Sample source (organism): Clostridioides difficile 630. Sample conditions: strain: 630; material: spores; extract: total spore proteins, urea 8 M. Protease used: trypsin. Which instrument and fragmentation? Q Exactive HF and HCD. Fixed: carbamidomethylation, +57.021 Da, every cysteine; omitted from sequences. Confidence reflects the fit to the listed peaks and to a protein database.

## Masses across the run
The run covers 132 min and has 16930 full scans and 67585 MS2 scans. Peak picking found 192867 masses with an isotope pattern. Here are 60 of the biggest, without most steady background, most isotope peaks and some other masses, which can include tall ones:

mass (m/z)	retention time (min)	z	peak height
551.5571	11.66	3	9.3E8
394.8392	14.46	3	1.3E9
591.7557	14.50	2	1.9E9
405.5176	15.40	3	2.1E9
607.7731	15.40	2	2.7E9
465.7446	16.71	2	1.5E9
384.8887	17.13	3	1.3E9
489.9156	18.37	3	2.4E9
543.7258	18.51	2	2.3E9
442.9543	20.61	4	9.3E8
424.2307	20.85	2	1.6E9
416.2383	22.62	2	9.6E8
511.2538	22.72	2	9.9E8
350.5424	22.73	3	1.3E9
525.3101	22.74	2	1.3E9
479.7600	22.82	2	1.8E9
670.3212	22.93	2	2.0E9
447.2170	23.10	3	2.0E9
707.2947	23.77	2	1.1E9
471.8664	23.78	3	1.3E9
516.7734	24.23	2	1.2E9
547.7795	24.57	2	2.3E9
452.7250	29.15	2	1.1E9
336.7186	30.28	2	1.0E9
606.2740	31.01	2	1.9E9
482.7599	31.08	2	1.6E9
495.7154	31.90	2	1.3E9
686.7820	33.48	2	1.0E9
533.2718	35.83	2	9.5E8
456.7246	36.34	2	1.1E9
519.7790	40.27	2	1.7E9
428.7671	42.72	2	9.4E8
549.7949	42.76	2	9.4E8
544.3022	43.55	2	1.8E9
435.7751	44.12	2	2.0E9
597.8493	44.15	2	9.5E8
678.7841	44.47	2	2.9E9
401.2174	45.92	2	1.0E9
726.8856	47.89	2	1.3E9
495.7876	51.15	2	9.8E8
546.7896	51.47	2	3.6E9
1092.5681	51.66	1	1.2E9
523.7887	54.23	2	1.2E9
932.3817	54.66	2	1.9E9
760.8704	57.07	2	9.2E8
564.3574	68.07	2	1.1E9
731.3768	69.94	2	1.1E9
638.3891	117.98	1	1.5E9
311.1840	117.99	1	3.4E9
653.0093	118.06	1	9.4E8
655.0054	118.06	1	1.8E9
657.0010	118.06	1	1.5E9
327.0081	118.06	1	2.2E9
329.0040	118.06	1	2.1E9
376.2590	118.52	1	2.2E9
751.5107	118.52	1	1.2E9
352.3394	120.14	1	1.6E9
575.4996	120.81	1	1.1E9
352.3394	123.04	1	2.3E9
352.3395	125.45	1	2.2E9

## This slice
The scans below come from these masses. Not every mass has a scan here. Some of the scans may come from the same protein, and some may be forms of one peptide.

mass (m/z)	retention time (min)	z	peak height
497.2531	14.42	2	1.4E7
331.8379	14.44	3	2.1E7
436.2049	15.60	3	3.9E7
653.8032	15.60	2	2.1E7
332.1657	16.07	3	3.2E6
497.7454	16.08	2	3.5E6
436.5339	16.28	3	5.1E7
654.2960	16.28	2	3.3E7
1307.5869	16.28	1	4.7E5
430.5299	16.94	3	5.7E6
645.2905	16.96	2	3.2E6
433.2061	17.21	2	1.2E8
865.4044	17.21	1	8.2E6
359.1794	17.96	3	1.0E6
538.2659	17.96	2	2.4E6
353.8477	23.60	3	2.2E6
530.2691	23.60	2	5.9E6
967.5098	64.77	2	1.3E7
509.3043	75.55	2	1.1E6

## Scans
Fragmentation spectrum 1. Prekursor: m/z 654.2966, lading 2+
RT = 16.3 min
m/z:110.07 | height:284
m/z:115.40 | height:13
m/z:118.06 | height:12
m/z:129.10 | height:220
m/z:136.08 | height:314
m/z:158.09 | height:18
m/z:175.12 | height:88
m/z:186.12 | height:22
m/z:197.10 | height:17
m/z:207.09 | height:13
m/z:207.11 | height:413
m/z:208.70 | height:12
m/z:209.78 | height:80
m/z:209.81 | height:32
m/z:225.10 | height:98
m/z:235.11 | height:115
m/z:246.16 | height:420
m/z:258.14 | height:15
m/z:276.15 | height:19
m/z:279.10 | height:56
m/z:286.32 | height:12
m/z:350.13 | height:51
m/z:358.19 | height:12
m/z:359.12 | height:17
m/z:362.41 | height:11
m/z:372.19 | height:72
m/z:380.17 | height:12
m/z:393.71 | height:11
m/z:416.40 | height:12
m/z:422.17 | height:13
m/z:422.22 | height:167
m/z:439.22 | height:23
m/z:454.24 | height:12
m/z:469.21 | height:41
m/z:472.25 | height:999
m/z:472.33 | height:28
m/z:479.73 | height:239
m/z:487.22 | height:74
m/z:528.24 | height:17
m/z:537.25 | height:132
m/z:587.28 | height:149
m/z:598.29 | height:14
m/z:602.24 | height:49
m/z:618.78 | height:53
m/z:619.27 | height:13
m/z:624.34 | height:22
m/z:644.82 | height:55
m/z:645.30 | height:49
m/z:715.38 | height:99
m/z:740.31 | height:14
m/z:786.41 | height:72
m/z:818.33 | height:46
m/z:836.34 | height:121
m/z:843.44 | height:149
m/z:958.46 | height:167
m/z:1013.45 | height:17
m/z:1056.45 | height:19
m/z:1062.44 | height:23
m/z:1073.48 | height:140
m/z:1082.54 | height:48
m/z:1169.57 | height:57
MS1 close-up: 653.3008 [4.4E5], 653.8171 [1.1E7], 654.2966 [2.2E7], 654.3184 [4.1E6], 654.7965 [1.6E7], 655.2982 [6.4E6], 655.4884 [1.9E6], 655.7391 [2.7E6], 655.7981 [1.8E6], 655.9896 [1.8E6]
Assignments:
136.08: imm Y
158.09: y1-NH3
175.12: y1
207.11: a2
235.11: b2
246.16: y2
279.10: internal-YD
350.13: b3
358.19: y6(2+)
359.12: internal-DN(+0.98)GA
372.19: internal-N(+0.98)GAK
393.71: y7(2+)
422.22: y8(2+)
454.24: y4-H2O
472.25: y4
479.73: y9(2+)
528.24: y10-H2O(2+)
537.25: y10(2+)
587.28: y5
618.78: y11(2+)
715.38: y6
786.41: y7
818.33: b8-H2O
836.34: b8
843.44: y8
958.46: y9
1056.45: y10-NH3
1062.44: b10
1073.48: y10
Assignment: AYDN(+0.98)GAKDPEAR
How sure: 0.99
Protein: Aldehyde-alcohol dehydrogenase (adhE_1, A0AB74Q8D4)

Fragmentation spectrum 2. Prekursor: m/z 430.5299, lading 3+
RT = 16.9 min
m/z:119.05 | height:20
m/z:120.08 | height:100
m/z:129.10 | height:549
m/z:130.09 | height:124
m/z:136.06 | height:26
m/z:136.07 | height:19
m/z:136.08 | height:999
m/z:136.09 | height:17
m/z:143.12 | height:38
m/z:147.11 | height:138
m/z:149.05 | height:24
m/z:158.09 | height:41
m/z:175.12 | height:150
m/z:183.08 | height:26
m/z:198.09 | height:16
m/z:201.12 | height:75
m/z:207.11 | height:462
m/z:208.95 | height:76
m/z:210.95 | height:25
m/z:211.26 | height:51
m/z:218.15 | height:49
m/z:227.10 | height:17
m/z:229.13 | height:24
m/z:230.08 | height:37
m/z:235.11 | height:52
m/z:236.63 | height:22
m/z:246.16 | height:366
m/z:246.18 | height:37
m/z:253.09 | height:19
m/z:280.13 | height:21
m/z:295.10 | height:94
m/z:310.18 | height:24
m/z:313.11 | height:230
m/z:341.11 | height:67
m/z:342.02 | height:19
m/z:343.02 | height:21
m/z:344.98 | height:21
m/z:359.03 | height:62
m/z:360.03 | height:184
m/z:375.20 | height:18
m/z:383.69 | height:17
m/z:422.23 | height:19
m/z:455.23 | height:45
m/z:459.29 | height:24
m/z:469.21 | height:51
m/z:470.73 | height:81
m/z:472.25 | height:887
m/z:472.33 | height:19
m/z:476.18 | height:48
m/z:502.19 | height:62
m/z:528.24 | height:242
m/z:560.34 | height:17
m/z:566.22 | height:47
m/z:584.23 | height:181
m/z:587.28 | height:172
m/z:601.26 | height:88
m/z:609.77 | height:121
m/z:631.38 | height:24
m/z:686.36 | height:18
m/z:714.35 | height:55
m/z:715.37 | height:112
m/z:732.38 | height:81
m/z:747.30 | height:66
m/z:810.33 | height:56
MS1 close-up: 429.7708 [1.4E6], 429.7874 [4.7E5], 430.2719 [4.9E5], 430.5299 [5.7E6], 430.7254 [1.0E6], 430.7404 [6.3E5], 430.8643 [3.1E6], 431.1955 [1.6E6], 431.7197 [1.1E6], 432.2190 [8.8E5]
Relative to scan 1, the neutral mass is about 18.01 Da lighter. Recurring here: that scan's b2, y1, y2, y4, y5 and y6. Shifted by that mass, divided by the ion's charge: scan 1's y9(2+) to 470.73, y10(2+) to 528.24, y11(2+) to 609.77.
Assignments:
136.08: imm Y
158.09: y1-NH3
175.12: y1
207.11: a2
227.10: internal-PE
229.13: y2-NH3
235.11: b2
236.63: y4(2+)
246.16: y2
341.11: internal-DN(-17.03)GA
375.20: y3
455.23: y4-NH3
470.73: y9(2+)
472.25: y4
528.24: y10(2+)
587.28: y5
601.26: y11-NH3(2+)
609.77: y11(2+)
715.37: y6
Assignment: AYDN(-17.03)GAKDPEAR
How sure: 0.75
Protein: Aldehyde-alcohol dehydrogenase (adhE_1, A0AB74Q8D4), if the peptide is right

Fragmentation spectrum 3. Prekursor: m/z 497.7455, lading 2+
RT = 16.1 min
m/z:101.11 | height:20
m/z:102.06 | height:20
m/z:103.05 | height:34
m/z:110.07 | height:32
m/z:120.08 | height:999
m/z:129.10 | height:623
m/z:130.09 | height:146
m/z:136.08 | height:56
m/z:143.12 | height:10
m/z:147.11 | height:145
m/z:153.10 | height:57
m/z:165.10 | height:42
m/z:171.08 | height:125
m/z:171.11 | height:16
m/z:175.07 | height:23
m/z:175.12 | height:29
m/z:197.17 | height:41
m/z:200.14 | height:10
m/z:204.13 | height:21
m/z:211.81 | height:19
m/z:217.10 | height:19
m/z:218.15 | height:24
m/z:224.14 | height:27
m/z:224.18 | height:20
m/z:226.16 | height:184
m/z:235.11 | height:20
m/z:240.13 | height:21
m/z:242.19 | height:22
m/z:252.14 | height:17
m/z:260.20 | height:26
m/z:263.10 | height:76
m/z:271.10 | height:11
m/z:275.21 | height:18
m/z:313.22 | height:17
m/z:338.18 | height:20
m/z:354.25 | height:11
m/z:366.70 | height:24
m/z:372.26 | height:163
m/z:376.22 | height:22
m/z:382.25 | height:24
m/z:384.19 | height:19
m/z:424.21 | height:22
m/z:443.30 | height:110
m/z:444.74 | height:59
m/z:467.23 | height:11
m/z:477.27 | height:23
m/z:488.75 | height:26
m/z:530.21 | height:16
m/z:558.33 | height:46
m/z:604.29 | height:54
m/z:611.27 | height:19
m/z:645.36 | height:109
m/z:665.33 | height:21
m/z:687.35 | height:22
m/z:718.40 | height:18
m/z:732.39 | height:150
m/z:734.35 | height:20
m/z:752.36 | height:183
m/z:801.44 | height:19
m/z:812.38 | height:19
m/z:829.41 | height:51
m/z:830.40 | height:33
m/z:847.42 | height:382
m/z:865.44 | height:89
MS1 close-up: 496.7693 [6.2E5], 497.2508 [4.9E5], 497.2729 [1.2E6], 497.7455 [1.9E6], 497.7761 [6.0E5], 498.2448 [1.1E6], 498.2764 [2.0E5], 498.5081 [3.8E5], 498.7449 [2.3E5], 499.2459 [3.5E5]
Assignments:
101.11: imm K
120.08: imm F
129.10: y1-H2O
130.09: y1-NH3
147.11: y1
175.07: internal-SS
226.16: internal-PK
235.11: a2
263.10: b2
275.21: y2
354.25: y3-H2O
366.70: y7(2+)
372.26: y3
424.21: y8(2+)
443.30: y4
558.33: y5
645.36: y6
732.39: y7
829.41: y8-H2O
830.40: y8-NH3
847.42: y8
Assignment: FN(+0.98)SSDAPKK
How sure: 0.99
Protein: Aldehyde-alcohol dehydrogenase (adhE_1, A0AB74Q8D4)

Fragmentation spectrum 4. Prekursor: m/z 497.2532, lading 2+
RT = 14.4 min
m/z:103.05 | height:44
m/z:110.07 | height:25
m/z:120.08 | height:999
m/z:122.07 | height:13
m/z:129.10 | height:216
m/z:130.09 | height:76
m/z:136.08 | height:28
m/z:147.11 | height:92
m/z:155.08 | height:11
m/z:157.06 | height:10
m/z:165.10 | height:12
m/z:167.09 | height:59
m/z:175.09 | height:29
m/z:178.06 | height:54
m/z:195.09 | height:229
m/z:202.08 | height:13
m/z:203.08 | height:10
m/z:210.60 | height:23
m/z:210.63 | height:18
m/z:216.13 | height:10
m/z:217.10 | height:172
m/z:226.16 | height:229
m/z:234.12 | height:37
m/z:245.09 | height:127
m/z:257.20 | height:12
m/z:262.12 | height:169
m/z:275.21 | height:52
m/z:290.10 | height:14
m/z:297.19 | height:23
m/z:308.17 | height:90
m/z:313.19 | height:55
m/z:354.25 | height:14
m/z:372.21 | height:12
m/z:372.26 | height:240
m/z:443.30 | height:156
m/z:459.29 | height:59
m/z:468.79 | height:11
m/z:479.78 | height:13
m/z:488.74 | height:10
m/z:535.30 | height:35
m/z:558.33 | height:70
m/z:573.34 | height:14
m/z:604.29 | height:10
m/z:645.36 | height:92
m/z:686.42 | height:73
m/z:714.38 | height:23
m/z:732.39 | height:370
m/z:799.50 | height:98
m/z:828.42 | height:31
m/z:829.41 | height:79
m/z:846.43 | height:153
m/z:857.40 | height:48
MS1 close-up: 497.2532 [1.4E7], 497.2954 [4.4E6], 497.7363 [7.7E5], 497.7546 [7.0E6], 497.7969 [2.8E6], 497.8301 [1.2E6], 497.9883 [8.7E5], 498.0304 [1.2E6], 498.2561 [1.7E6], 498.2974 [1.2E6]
Compared with scan 3, this peptide measures about 0.98 Da lighter. Shared peaks include that scan's y1, y2, y3, y4, y5, y6 and y7. Shifted by that mass: scan 3's b2 to 262.12, y8 to 846.43.
Assignments:
120.08: imm F
129.10: y1-H2O
130.09: y1-NH3
147.11: y1
202.08: internal-NS
226.16: internal-PK
234.12: a2
245.09: b2-NH3
257.20: y2-H2O
262.12: b2
275.21: y2
290.10: internal-SSD
297.19: internal-APK
354.25: y3-H2O
372.26: y3
443.30: y4
488.74: prec-NH3(2+)
558.33: y5
645.36: y6
714.38: y7-H2O
732.39: y7
828.42: y8-H2O
829.41: y8-NH3
846.43: y8
Assignment: FNSSDAPKK
How sure: 0.99
Protein: Aldehyde-alcohol dehydrogenase (adhE_1, A0AB74Q8D4)

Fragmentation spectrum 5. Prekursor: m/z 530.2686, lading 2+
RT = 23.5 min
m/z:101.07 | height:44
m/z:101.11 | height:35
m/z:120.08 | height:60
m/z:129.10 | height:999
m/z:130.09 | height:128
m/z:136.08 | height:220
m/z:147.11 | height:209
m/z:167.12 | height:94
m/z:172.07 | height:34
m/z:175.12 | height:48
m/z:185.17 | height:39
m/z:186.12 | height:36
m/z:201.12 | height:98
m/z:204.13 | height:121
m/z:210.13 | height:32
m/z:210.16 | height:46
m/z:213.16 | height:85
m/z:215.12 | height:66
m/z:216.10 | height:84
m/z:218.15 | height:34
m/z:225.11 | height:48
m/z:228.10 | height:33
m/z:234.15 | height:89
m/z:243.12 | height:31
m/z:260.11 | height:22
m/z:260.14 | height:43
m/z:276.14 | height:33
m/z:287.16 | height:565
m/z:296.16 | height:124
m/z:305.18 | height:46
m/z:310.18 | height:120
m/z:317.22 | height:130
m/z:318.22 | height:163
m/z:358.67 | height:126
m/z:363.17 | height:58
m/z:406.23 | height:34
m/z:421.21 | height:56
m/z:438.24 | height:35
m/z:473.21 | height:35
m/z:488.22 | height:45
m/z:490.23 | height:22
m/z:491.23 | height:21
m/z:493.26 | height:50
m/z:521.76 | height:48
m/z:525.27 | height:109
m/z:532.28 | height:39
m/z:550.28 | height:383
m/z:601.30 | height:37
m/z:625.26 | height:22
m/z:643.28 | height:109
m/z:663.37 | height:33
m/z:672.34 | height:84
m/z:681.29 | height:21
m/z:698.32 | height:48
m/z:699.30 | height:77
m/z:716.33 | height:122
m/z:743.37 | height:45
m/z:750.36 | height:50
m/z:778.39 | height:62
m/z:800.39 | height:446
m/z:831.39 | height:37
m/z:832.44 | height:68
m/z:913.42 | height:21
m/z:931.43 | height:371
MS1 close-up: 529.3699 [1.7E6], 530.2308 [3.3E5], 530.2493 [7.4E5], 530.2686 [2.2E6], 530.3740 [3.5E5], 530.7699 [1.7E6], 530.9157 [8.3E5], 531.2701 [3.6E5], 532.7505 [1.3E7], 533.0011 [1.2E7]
Assignments:
101.07: imm Q
101.11: a1
120.08: imm F
129.10: y1-H2O
130.09: y1-NH3
136.08: imm Y
147.11: y1
243.12: b2-NH3
260.11: internal-MGA
260.14: b2
276.14: internal-GAF
310.18: y2
363.17: internal-FSQ
421.21: y3-NH3
438.24: y3
521.76: prec-NH3(2+)
525.27: y4
672.34: y5
743.37: y6
750.36: b7
800.39: y7
913.42: b8
931.43: y8
Assignment: KMGAFSQYK
How sure: 0.99
Protein: Aldehyde-alcohol dehydrogenase (adhE_1, A0AB74Q8D4)

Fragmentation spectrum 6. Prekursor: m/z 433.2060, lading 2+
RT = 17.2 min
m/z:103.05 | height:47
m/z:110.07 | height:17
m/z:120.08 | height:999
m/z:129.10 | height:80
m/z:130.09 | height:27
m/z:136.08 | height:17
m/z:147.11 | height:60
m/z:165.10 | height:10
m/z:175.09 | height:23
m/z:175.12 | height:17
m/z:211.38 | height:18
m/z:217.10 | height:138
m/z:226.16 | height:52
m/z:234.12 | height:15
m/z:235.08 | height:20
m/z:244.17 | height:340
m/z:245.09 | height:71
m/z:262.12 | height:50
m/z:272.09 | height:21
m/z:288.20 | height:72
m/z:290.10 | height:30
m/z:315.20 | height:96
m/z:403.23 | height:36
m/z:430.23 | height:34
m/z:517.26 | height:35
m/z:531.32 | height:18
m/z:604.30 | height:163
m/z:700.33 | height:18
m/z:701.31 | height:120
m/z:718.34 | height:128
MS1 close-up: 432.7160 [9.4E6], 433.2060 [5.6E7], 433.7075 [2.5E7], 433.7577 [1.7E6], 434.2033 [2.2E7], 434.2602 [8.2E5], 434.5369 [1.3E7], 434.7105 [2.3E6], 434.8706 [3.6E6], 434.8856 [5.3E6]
Relative to scan 4, this peptide measures about 128.09 Da lighter. The peaks in common include that scan's b2 and y1. Moved by the same mass: that scan's y3 to 244.17 (y2 here), y4 to 315.20 (y3 here), y5 to 430.23 (y4 here), y6 to 517.26 (y5 here), y7 to 604.30 (y6 here).
Assignments:
120.08: imm F
129.10: y1-H2O
130.09: y1-NH3
147.11: y1
226.16: y2-H2O
234.12: a2
244.17: y2
245.09: b2-NH3
262.12: b2
272.09: internal-SSD-H2O
290.10: internal-SSD
315.20: y3
430.23: y4
517.26: y5
604.30: y6
700.33: y7-H2O
701.31: y7-NH3
718.34: y7
Assignment: FNSSDAPK
How sure: 0.99
Protein: Aldehyde-alcohol dehydrogenase (adhE_1, A0AB74Q8D4)

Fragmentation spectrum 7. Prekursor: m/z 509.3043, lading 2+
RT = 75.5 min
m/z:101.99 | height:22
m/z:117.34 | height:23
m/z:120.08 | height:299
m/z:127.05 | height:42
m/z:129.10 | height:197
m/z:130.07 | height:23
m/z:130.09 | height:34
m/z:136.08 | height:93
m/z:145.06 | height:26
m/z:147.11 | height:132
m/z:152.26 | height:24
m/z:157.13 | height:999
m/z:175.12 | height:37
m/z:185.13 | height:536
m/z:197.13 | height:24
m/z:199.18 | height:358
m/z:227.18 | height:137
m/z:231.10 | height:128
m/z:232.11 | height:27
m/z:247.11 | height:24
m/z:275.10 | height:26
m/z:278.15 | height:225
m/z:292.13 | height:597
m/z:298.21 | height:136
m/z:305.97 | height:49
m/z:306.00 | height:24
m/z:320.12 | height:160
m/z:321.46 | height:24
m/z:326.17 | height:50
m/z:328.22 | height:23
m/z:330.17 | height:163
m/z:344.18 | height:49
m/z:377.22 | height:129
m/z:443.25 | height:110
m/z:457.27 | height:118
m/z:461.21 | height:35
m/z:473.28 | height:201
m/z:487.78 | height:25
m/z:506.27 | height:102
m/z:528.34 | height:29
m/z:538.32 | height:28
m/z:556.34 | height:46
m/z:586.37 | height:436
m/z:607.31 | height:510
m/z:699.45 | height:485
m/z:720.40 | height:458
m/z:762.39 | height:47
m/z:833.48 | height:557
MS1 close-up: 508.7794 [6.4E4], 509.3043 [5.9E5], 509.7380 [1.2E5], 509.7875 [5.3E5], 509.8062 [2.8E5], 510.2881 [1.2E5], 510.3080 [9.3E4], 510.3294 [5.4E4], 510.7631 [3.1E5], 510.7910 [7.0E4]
Assignments:
129.10: y1-H2O
130.09: y1-NH3
147.11: y1
157.13: a2
185.13: b2
199.18: internal-LL-CO
227.18: internal-LL
231.10: internal-TE
278.15: y2
298.21: b3
326.17: internal-ITE-H2O
328.22: internal-LIT
330.17: internal-TEV
344.18: internal-ITE
377.22: y3
443.25: internal-ITEV
457.27: internal-LITE
461.21: internal-TEVM
506.27: y4
607.31: y5
720.40: y6
833.48: y7
Assignment: ALLITEVMK
How sure: 0.99
Protein: Aldehyde-alcohol dehydrogenase (adhE_1, A0AB74Q8D4)

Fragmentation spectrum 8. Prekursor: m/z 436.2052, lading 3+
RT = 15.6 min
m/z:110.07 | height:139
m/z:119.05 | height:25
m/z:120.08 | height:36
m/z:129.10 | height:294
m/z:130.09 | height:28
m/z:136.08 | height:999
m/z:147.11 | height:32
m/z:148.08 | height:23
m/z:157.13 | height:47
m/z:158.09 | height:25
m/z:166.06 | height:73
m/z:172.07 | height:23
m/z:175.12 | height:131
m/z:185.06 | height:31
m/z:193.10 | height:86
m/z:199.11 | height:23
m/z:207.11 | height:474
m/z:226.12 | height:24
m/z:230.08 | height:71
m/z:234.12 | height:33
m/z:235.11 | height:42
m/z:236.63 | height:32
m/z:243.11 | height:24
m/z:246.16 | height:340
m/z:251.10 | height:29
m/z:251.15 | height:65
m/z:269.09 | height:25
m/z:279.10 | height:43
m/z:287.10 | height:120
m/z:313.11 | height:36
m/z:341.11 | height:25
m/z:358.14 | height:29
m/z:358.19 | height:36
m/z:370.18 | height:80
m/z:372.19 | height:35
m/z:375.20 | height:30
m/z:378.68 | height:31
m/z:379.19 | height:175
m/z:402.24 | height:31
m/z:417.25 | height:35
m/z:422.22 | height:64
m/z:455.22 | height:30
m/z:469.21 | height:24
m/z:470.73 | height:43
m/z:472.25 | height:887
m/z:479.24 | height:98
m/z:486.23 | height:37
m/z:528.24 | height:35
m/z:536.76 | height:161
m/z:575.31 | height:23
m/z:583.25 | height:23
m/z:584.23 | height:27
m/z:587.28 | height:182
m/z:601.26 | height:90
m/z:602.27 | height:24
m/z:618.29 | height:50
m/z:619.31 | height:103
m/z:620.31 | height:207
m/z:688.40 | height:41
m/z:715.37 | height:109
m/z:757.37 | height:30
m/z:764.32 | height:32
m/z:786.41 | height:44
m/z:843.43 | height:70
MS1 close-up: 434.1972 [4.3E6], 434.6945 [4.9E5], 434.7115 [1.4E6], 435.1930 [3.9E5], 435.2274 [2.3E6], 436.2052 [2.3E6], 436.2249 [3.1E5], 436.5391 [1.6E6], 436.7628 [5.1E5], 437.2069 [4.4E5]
Relative to scan 1, the neutral mass is about 0.98 Da lighter. The peaks in common include scan 1's y2, y4, y5, y6, y6(2+), y7, y8 and y8(2+). Shifted by that mass, divided by the ion's charge: scan 1's y9(2+) to 479.24, y10(2+) to 536.76, y11(2+) to 618.29.
Assignments:
136.08: imm Y
158.09: y1-NH3
172.07: internal-NG
175.12: y1
207.11: a2
230.08: internal-DN
235.11: b2
236.63: y4(2+)
243.11: internal-NGA
246.16: y2
251.10: internal-YD-CO
279.10: internal-YD
287.10: internal-DNG
358.14: internal-DNGA
358.19: y6(2+)
372.19: internal-GAKD
375.20: y3
422.22: y8(2+)
455.22: y4-NH3
470.73: y9-NH3(2+)
472.25: y4
479.24: y9(2+)
528.24: y10-NH3(2+)
536.76: y10(2+)
587.28: y5
618.29: y11(2+)
715.37: y6
786.41: y7
843.43: y8
Assignment: AYDNGAKDPEAR
How sure: 0.99
Protein: Aldehyde-alcohol dehydrogenase (adhE_1, A0AB74Q8D4)

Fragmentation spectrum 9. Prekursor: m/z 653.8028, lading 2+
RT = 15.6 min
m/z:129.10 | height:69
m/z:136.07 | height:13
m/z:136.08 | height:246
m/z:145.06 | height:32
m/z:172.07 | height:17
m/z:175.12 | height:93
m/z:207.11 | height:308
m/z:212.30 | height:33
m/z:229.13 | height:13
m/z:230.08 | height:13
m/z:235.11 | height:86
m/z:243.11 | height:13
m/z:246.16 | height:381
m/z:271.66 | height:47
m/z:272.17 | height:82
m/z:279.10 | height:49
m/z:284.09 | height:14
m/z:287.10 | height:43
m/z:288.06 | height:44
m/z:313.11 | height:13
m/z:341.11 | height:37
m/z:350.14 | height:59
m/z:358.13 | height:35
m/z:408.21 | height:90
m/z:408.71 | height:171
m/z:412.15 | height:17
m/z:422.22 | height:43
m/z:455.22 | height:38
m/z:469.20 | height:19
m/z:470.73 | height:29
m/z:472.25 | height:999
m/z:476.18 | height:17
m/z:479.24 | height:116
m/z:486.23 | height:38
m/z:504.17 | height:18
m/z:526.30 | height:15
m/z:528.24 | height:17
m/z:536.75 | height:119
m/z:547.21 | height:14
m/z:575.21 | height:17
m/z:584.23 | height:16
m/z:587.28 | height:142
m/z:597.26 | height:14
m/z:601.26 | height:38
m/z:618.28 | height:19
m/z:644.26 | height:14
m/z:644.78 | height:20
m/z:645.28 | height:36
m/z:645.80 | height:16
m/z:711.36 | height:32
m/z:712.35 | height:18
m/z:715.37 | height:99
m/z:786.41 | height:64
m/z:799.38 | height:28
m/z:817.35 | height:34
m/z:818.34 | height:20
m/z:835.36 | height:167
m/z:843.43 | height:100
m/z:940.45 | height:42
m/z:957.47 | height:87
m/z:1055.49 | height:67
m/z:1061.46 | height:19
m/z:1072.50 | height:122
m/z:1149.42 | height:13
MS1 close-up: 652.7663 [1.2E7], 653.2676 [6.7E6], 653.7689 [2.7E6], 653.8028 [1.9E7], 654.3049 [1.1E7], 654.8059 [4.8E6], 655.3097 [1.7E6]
The same neutral mass as scan 8, at another charge and at about the same time. Shared peaks include scan 8's y5, y6, y7, y8, y8(2+), y9(2+), y10(2+) and y11(2+).
Assignments:
136.08: imm Y
172.07: internal-NG
175.12: y1
207.11: a2
229.13: y2-NH3
230.08: internal-DN
235.11: b2
243.11: internal-NGA
246.16: y2
279.10: internal-YD
287.10: internal-DNG
350.14: b3
358.13: internal-DNGA
422.22: y8(2+)
455.22: y4-NH3
470.73: y9-NH3(2+)
472.25: y4
479.24: y9(2+)
504.17: b5-NH3
528.24: y10-NH3(2+)
536.75: y10(2+)
575.21: b6-NH3
587.28: y5
618.28: y11(2+)
715.37: y6
786.41: y7
817.35: b8-H2O
818.34: b8-NH3
835.36: b8
843.43: y8
940.45: y9-NH3
957.47: y9
1055.49: y10-NH3
1061.46: b10
1072.50: y10
Assignment: AYDNGAKDPEAR
How sure: 0.99
Protein: Aldehyde-alcohol dehydrogenase (adhE_1, A0AB74Q8D4)

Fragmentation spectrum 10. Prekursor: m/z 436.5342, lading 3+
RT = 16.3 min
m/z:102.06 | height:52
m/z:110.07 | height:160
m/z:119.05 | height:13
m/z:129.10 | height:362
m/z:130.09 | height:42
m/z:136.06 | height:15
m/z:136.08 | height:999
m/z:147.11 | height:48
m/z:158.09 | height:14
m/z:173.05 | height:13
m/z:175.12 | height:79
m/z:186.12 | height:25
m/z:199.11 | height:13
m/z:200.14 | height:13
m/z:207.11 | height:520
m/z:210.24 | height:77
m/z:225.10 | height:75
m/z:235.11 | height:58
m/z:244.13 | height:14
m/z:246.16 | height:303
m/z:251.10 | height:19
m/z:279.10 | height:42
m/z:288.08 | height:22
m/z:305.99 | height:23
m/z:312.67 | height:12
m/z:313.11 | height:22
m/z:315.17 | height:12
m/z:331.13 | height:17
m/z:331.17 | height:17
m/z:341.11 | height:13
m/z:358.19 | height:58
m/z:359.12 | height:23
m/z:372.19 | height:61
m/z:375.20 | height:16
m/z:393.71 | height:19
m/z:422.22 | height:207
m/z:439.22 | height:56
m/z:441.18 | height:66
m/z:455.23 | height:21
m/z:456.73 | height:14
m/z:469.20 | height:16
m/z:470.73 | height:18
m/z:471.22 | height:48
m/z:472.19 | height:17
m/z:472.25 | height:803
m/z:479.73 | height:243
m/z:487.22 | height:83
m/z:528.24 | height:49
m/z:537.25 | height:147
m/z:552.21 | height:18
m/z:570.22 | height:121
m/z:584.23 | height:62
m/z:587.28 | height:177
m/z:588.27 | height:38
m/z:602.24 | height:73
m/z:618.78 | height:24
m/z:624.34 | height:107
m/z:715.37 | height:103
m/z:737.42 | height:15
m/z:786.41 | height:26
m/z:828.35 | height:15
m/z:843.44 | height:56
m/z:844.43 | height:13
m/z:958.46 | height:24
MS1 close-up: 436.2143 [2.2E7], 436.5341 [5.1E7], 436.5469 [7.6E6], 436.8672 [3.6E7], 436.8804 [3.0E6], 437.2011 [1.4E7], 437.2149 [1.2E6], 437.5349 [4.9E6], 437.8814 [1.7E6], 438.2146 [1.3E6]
Same neutral mass as scan 1, at another charge and at about the same time. Recurring here: that scan's y7, y7(2+), y8, y8(2+), y9, y9(2+), y10(2+) and y11(2+).
Assignments:
102.06: imm E
136.08: imm Y
158.09: y1-NH3
173.05: internal-N(+0.98)G
175.12: y1
200.14: internal-AK
207.11: a2
235.11: b2
244.13: internal-KD
246.16: y2
251.10: internal-YD-CO
279.10: internal-YD
288.08: internal-DN(+0.98)G
315.17: internal-AKD
358.19: y6(2+)
359.12: internal-DN(+0.98)GA
372.19: internal-N(+0.98)GAK
375.20: y3
393.71: y7(2+)
422.22: y8(2+)
455.23: y4-NH3
470.73: y9-H2O(2+)
471.22: y9-NH3(2+)
472.25: y4
479.73: y9(2+)
528.24: y10-H2O(2+)
537.25: y10(2+)
587.28: y5
618.78: y11(2+)
715.37: y6
786.41: y7
843.44: y8
958.46: y9
Assignment: AYDN(+0.98)GAKDPEAR
How sure: 0.99
Protein: Aldehyde-alcohol dehydrogenase (adhE_1, A0AB74Q8D4)

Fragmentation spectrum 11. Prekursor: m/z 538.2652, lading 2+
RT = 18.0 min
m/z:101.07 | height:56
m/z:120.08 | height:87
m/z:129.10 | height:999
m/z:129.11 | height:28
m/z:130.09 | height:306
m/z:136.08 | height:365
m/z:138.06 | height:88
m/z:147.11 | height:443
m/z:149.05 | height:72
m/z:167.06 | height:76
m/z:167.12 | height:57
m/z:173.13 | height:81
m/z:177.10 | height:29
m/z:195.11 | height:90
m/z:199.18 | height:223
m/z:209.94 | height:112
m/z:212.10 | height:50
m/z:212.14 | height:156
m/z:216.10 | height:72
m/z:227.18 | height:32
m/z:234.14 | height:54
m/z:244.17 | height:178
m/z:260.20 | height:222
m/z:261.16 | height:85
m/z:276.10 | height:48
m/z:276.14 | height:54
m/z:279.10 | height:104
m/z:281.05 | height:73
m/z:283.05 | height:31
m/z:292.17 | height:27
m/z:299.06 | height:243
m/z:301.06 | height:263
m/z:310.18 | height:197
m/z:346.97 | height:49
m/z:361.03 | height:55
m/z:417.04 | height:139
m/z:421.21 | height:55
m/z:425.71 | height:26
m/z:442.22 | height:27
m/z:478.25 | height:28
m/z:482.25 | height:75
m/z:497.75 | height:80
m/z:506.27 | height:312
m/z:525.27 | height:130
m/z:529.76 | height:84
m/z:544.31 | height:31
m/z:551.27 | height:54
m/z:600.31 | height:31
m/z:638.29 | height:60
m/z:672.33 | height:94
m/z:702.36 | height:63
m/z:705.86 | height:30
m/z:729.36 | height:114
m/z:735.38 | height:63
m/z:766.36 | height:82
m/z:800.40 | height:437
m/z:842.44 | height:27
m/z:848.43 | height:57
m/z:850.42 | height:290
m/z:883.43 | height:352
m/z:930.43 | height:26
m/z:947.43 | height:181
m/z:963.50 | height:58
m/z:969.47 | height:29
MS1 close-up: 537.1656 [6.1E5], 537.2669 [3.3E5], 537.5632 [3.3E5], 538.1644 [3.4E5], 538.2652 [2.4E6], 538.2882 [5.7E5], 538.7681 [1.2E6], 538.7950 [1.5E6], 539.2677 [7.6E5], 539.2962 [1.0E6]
Compared with scan 5, this peptide measures about 15.99 Da heavier. Shared peaks include scan 5's y1, y2, y4, y5 and y7. Shifted by that mass: scan 5's b2 to 276.14, b7 to 766.36, y8 to 947.43.
Assignments:
101.07: imm Q
120.08: imm F
129.10: y1-H2O
130.09: y1-NH3
136.08: imm Y
147.11: y1
212.14: b2-CH4SO
276.10: internal-M(+15.99)GA
276.14: b2
292.17: y2-H2O
310.18: y2
421.21: y3-NH3
506.27: prec-CH4SO(2+)
525.27: y4
529.76: prec-NH3(2+)
551.27: b5
638.29: b6
672.33: y5
702.36: b7-CH4SO
766.36: b7
800.40: y7
883.43: y8-CH4SO
947.43: y8
Assignment: KM(+15.99)GAFSQYK
How sure: 0.99
Protein: Aldehyde-alcohol dehydrogenase (adhE_1, A0AB74Q8D4)

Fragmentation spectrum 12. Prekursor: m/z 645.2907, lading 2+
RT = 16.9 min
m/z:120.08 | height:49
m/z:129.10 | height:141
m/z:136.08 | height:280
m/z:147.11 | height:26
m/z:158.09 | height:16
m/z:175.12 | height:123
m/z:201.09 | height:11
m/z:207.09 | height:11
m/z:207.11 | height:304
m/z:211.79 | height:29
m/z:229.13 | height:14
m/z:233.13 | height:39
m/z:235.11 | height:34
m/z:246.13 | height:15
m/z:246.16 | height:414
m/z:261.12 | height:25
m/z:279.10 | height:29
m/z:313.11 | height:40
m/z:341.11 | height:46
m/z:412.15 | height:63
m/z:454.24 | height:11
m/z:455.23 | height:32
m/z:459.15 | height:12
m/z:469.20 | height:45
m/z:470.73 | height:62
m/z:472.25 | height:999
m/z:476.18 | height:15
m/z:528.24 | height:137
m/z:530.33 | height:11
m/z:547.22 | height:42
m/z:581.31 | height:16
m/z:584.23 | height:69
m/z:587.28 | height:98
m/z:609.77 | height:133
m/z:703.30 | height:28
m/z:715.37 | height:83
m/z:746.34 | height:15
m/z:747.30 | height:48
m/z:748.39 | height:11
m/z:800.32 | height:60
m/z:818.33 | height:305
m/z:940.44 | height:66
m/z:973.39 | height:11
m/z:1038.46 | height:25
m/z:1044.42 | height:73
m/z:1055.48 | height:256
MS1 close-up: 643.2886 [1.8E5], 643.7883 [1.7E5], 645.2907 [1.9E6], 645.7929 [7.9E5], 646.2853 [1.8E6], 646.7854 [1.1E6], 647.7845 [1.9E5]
Against scan 9, the neutral mass is about 17.02 Da lighter. Recurring here: scan 9's b2, y1, y2, y4, y5 and y6. Moved by the same mass, divided by the ion's charge: that scan's b8 to 818.33, b10 to 1044.42, y9 to 940.44, y9(2+) to 470.73, y10 to 1055.48.
Assignments:
136.08: imm Y
158.09: y1-NH3
175.12: y1
201.09: internal-EA
207.11: a2
229.13: y2-NH3
235.11: b2
246.16: y2
279.10: internal-YD
341.11: internal-DN(-17.03)GA
454.24: y4-H2O
455.23: y4-NH3
470.73: y9(2+)
472.25: y4
528.24: y10(2+)
587.28: y5
609.77: y11(2+)
703.30: b7
715.37: y6
800.32: b8-H2O
818.33: b8
940.44: y9
1038.46: y10-NH3
1044.42: b10
1055.48: y10
Assignment: AYDN(-17.03)GAKDPEAR
How sure: 0.70
Protein: Aldehyde-alcohol dehydrogenase (adhE_1, A0AB74Q8D4), if the peptide is right

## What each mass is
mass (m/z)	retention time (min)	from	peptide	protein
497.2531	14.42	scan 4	FNSSDAPKK	Aldehyde-alcohol dehydrogenase (A0AB74Q8D4)
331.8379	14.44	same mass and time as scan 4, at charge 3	FNSSDAPKK	Aldehyde-alcohol dehydrogenase (A0AB74Q8D4)
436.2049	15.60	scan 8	AYDNGAKDPEAR	Aldehyde-alcohol dehydrogenase (A0AB74Q8D4)
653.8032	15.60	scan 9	AYDNGAKDPEAR	Aldehyde-alcohol dehydrogenase (A0AB74Q8D4)
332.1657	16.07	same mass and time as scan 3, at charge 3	FN(+0.98)SSDAPKK	Aldehyde-alcohol dehydrogenase (A0AB74Q8D4)
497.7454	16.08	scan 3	FN(+0.98)SSDAPKK	Aldehyde-alcohol dehydrogenase (A0AB74Q8D4)
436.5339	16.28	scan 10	AYDN(+0.98)GAKDPEAR	Aldehyde-alcohol dehydrogenase (A0AB74Q8D4)
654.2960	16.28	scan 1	AYDN(+0.98)GAKDPEAR	Aldehyde-alcohol dehydrogenase (A0AB74Q8D4)
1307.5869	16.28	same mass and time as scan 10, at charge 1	AYDN(+0.98)GAKDPEAR	Aldehyde-alcohol dehydrogenase (A0AB74Q8D4)
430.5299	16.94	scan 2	AYDN(-17.03)GAKDPEAR (uncertain)	Aldehyde-alcohol dehydrogenase (A0AB74Q8D4), if the peptide is right
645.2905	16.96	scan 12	AYDN(-17.03)GAKDPEAR (uncertain)	Aldehyde-alcohol dehydrogenase (A0AB74Q8D4), if the peptide is right
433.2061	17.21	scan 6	FNSSDAPK	Aldehyde-alcohol dehydrogenase (A0AB74Q8D4)
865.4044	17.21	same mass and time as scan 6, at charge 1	FNSSDAPK	Aldehyde-alcohol dehydrogenase (A0AB74Q8D4)
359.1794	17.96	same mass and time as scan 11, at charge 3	KM(+15.99)GAFSQYK	Aldehyde-alcohol dehydrogenase (A0AB74Q8D4)
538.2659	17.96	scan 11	KM(+15.99)GAFSQYK	Aldehyde-alcohol dehydrogenase (A0AB74Q8D4)
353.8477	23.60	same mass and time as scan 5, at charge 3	KMGAFSQYK	Aldehyde-alcohol dehydrogenase (A0AB74Q8D4)
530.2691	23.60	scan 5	KMGAFSQYK	Aldehyde-alcohol dehydrogenase (A0AB74Q8D4)
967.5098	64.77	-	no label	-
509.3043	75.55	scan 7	ALLITEVMK	Aldehyde-alcohol dehydrogenase (A0AB74Q8D4)

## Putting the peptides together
- Scans 1, 3, 4, 5, 6, 7, 8, 9, 10 and 11: 5 peptides of Aldehyde-alcohol dehydrogenase (adhE_1, A0AB74Q8D4). These scans cover residues 710-721 and 763-788 of its 884 residues. Scans 2 and 12 may belong here too.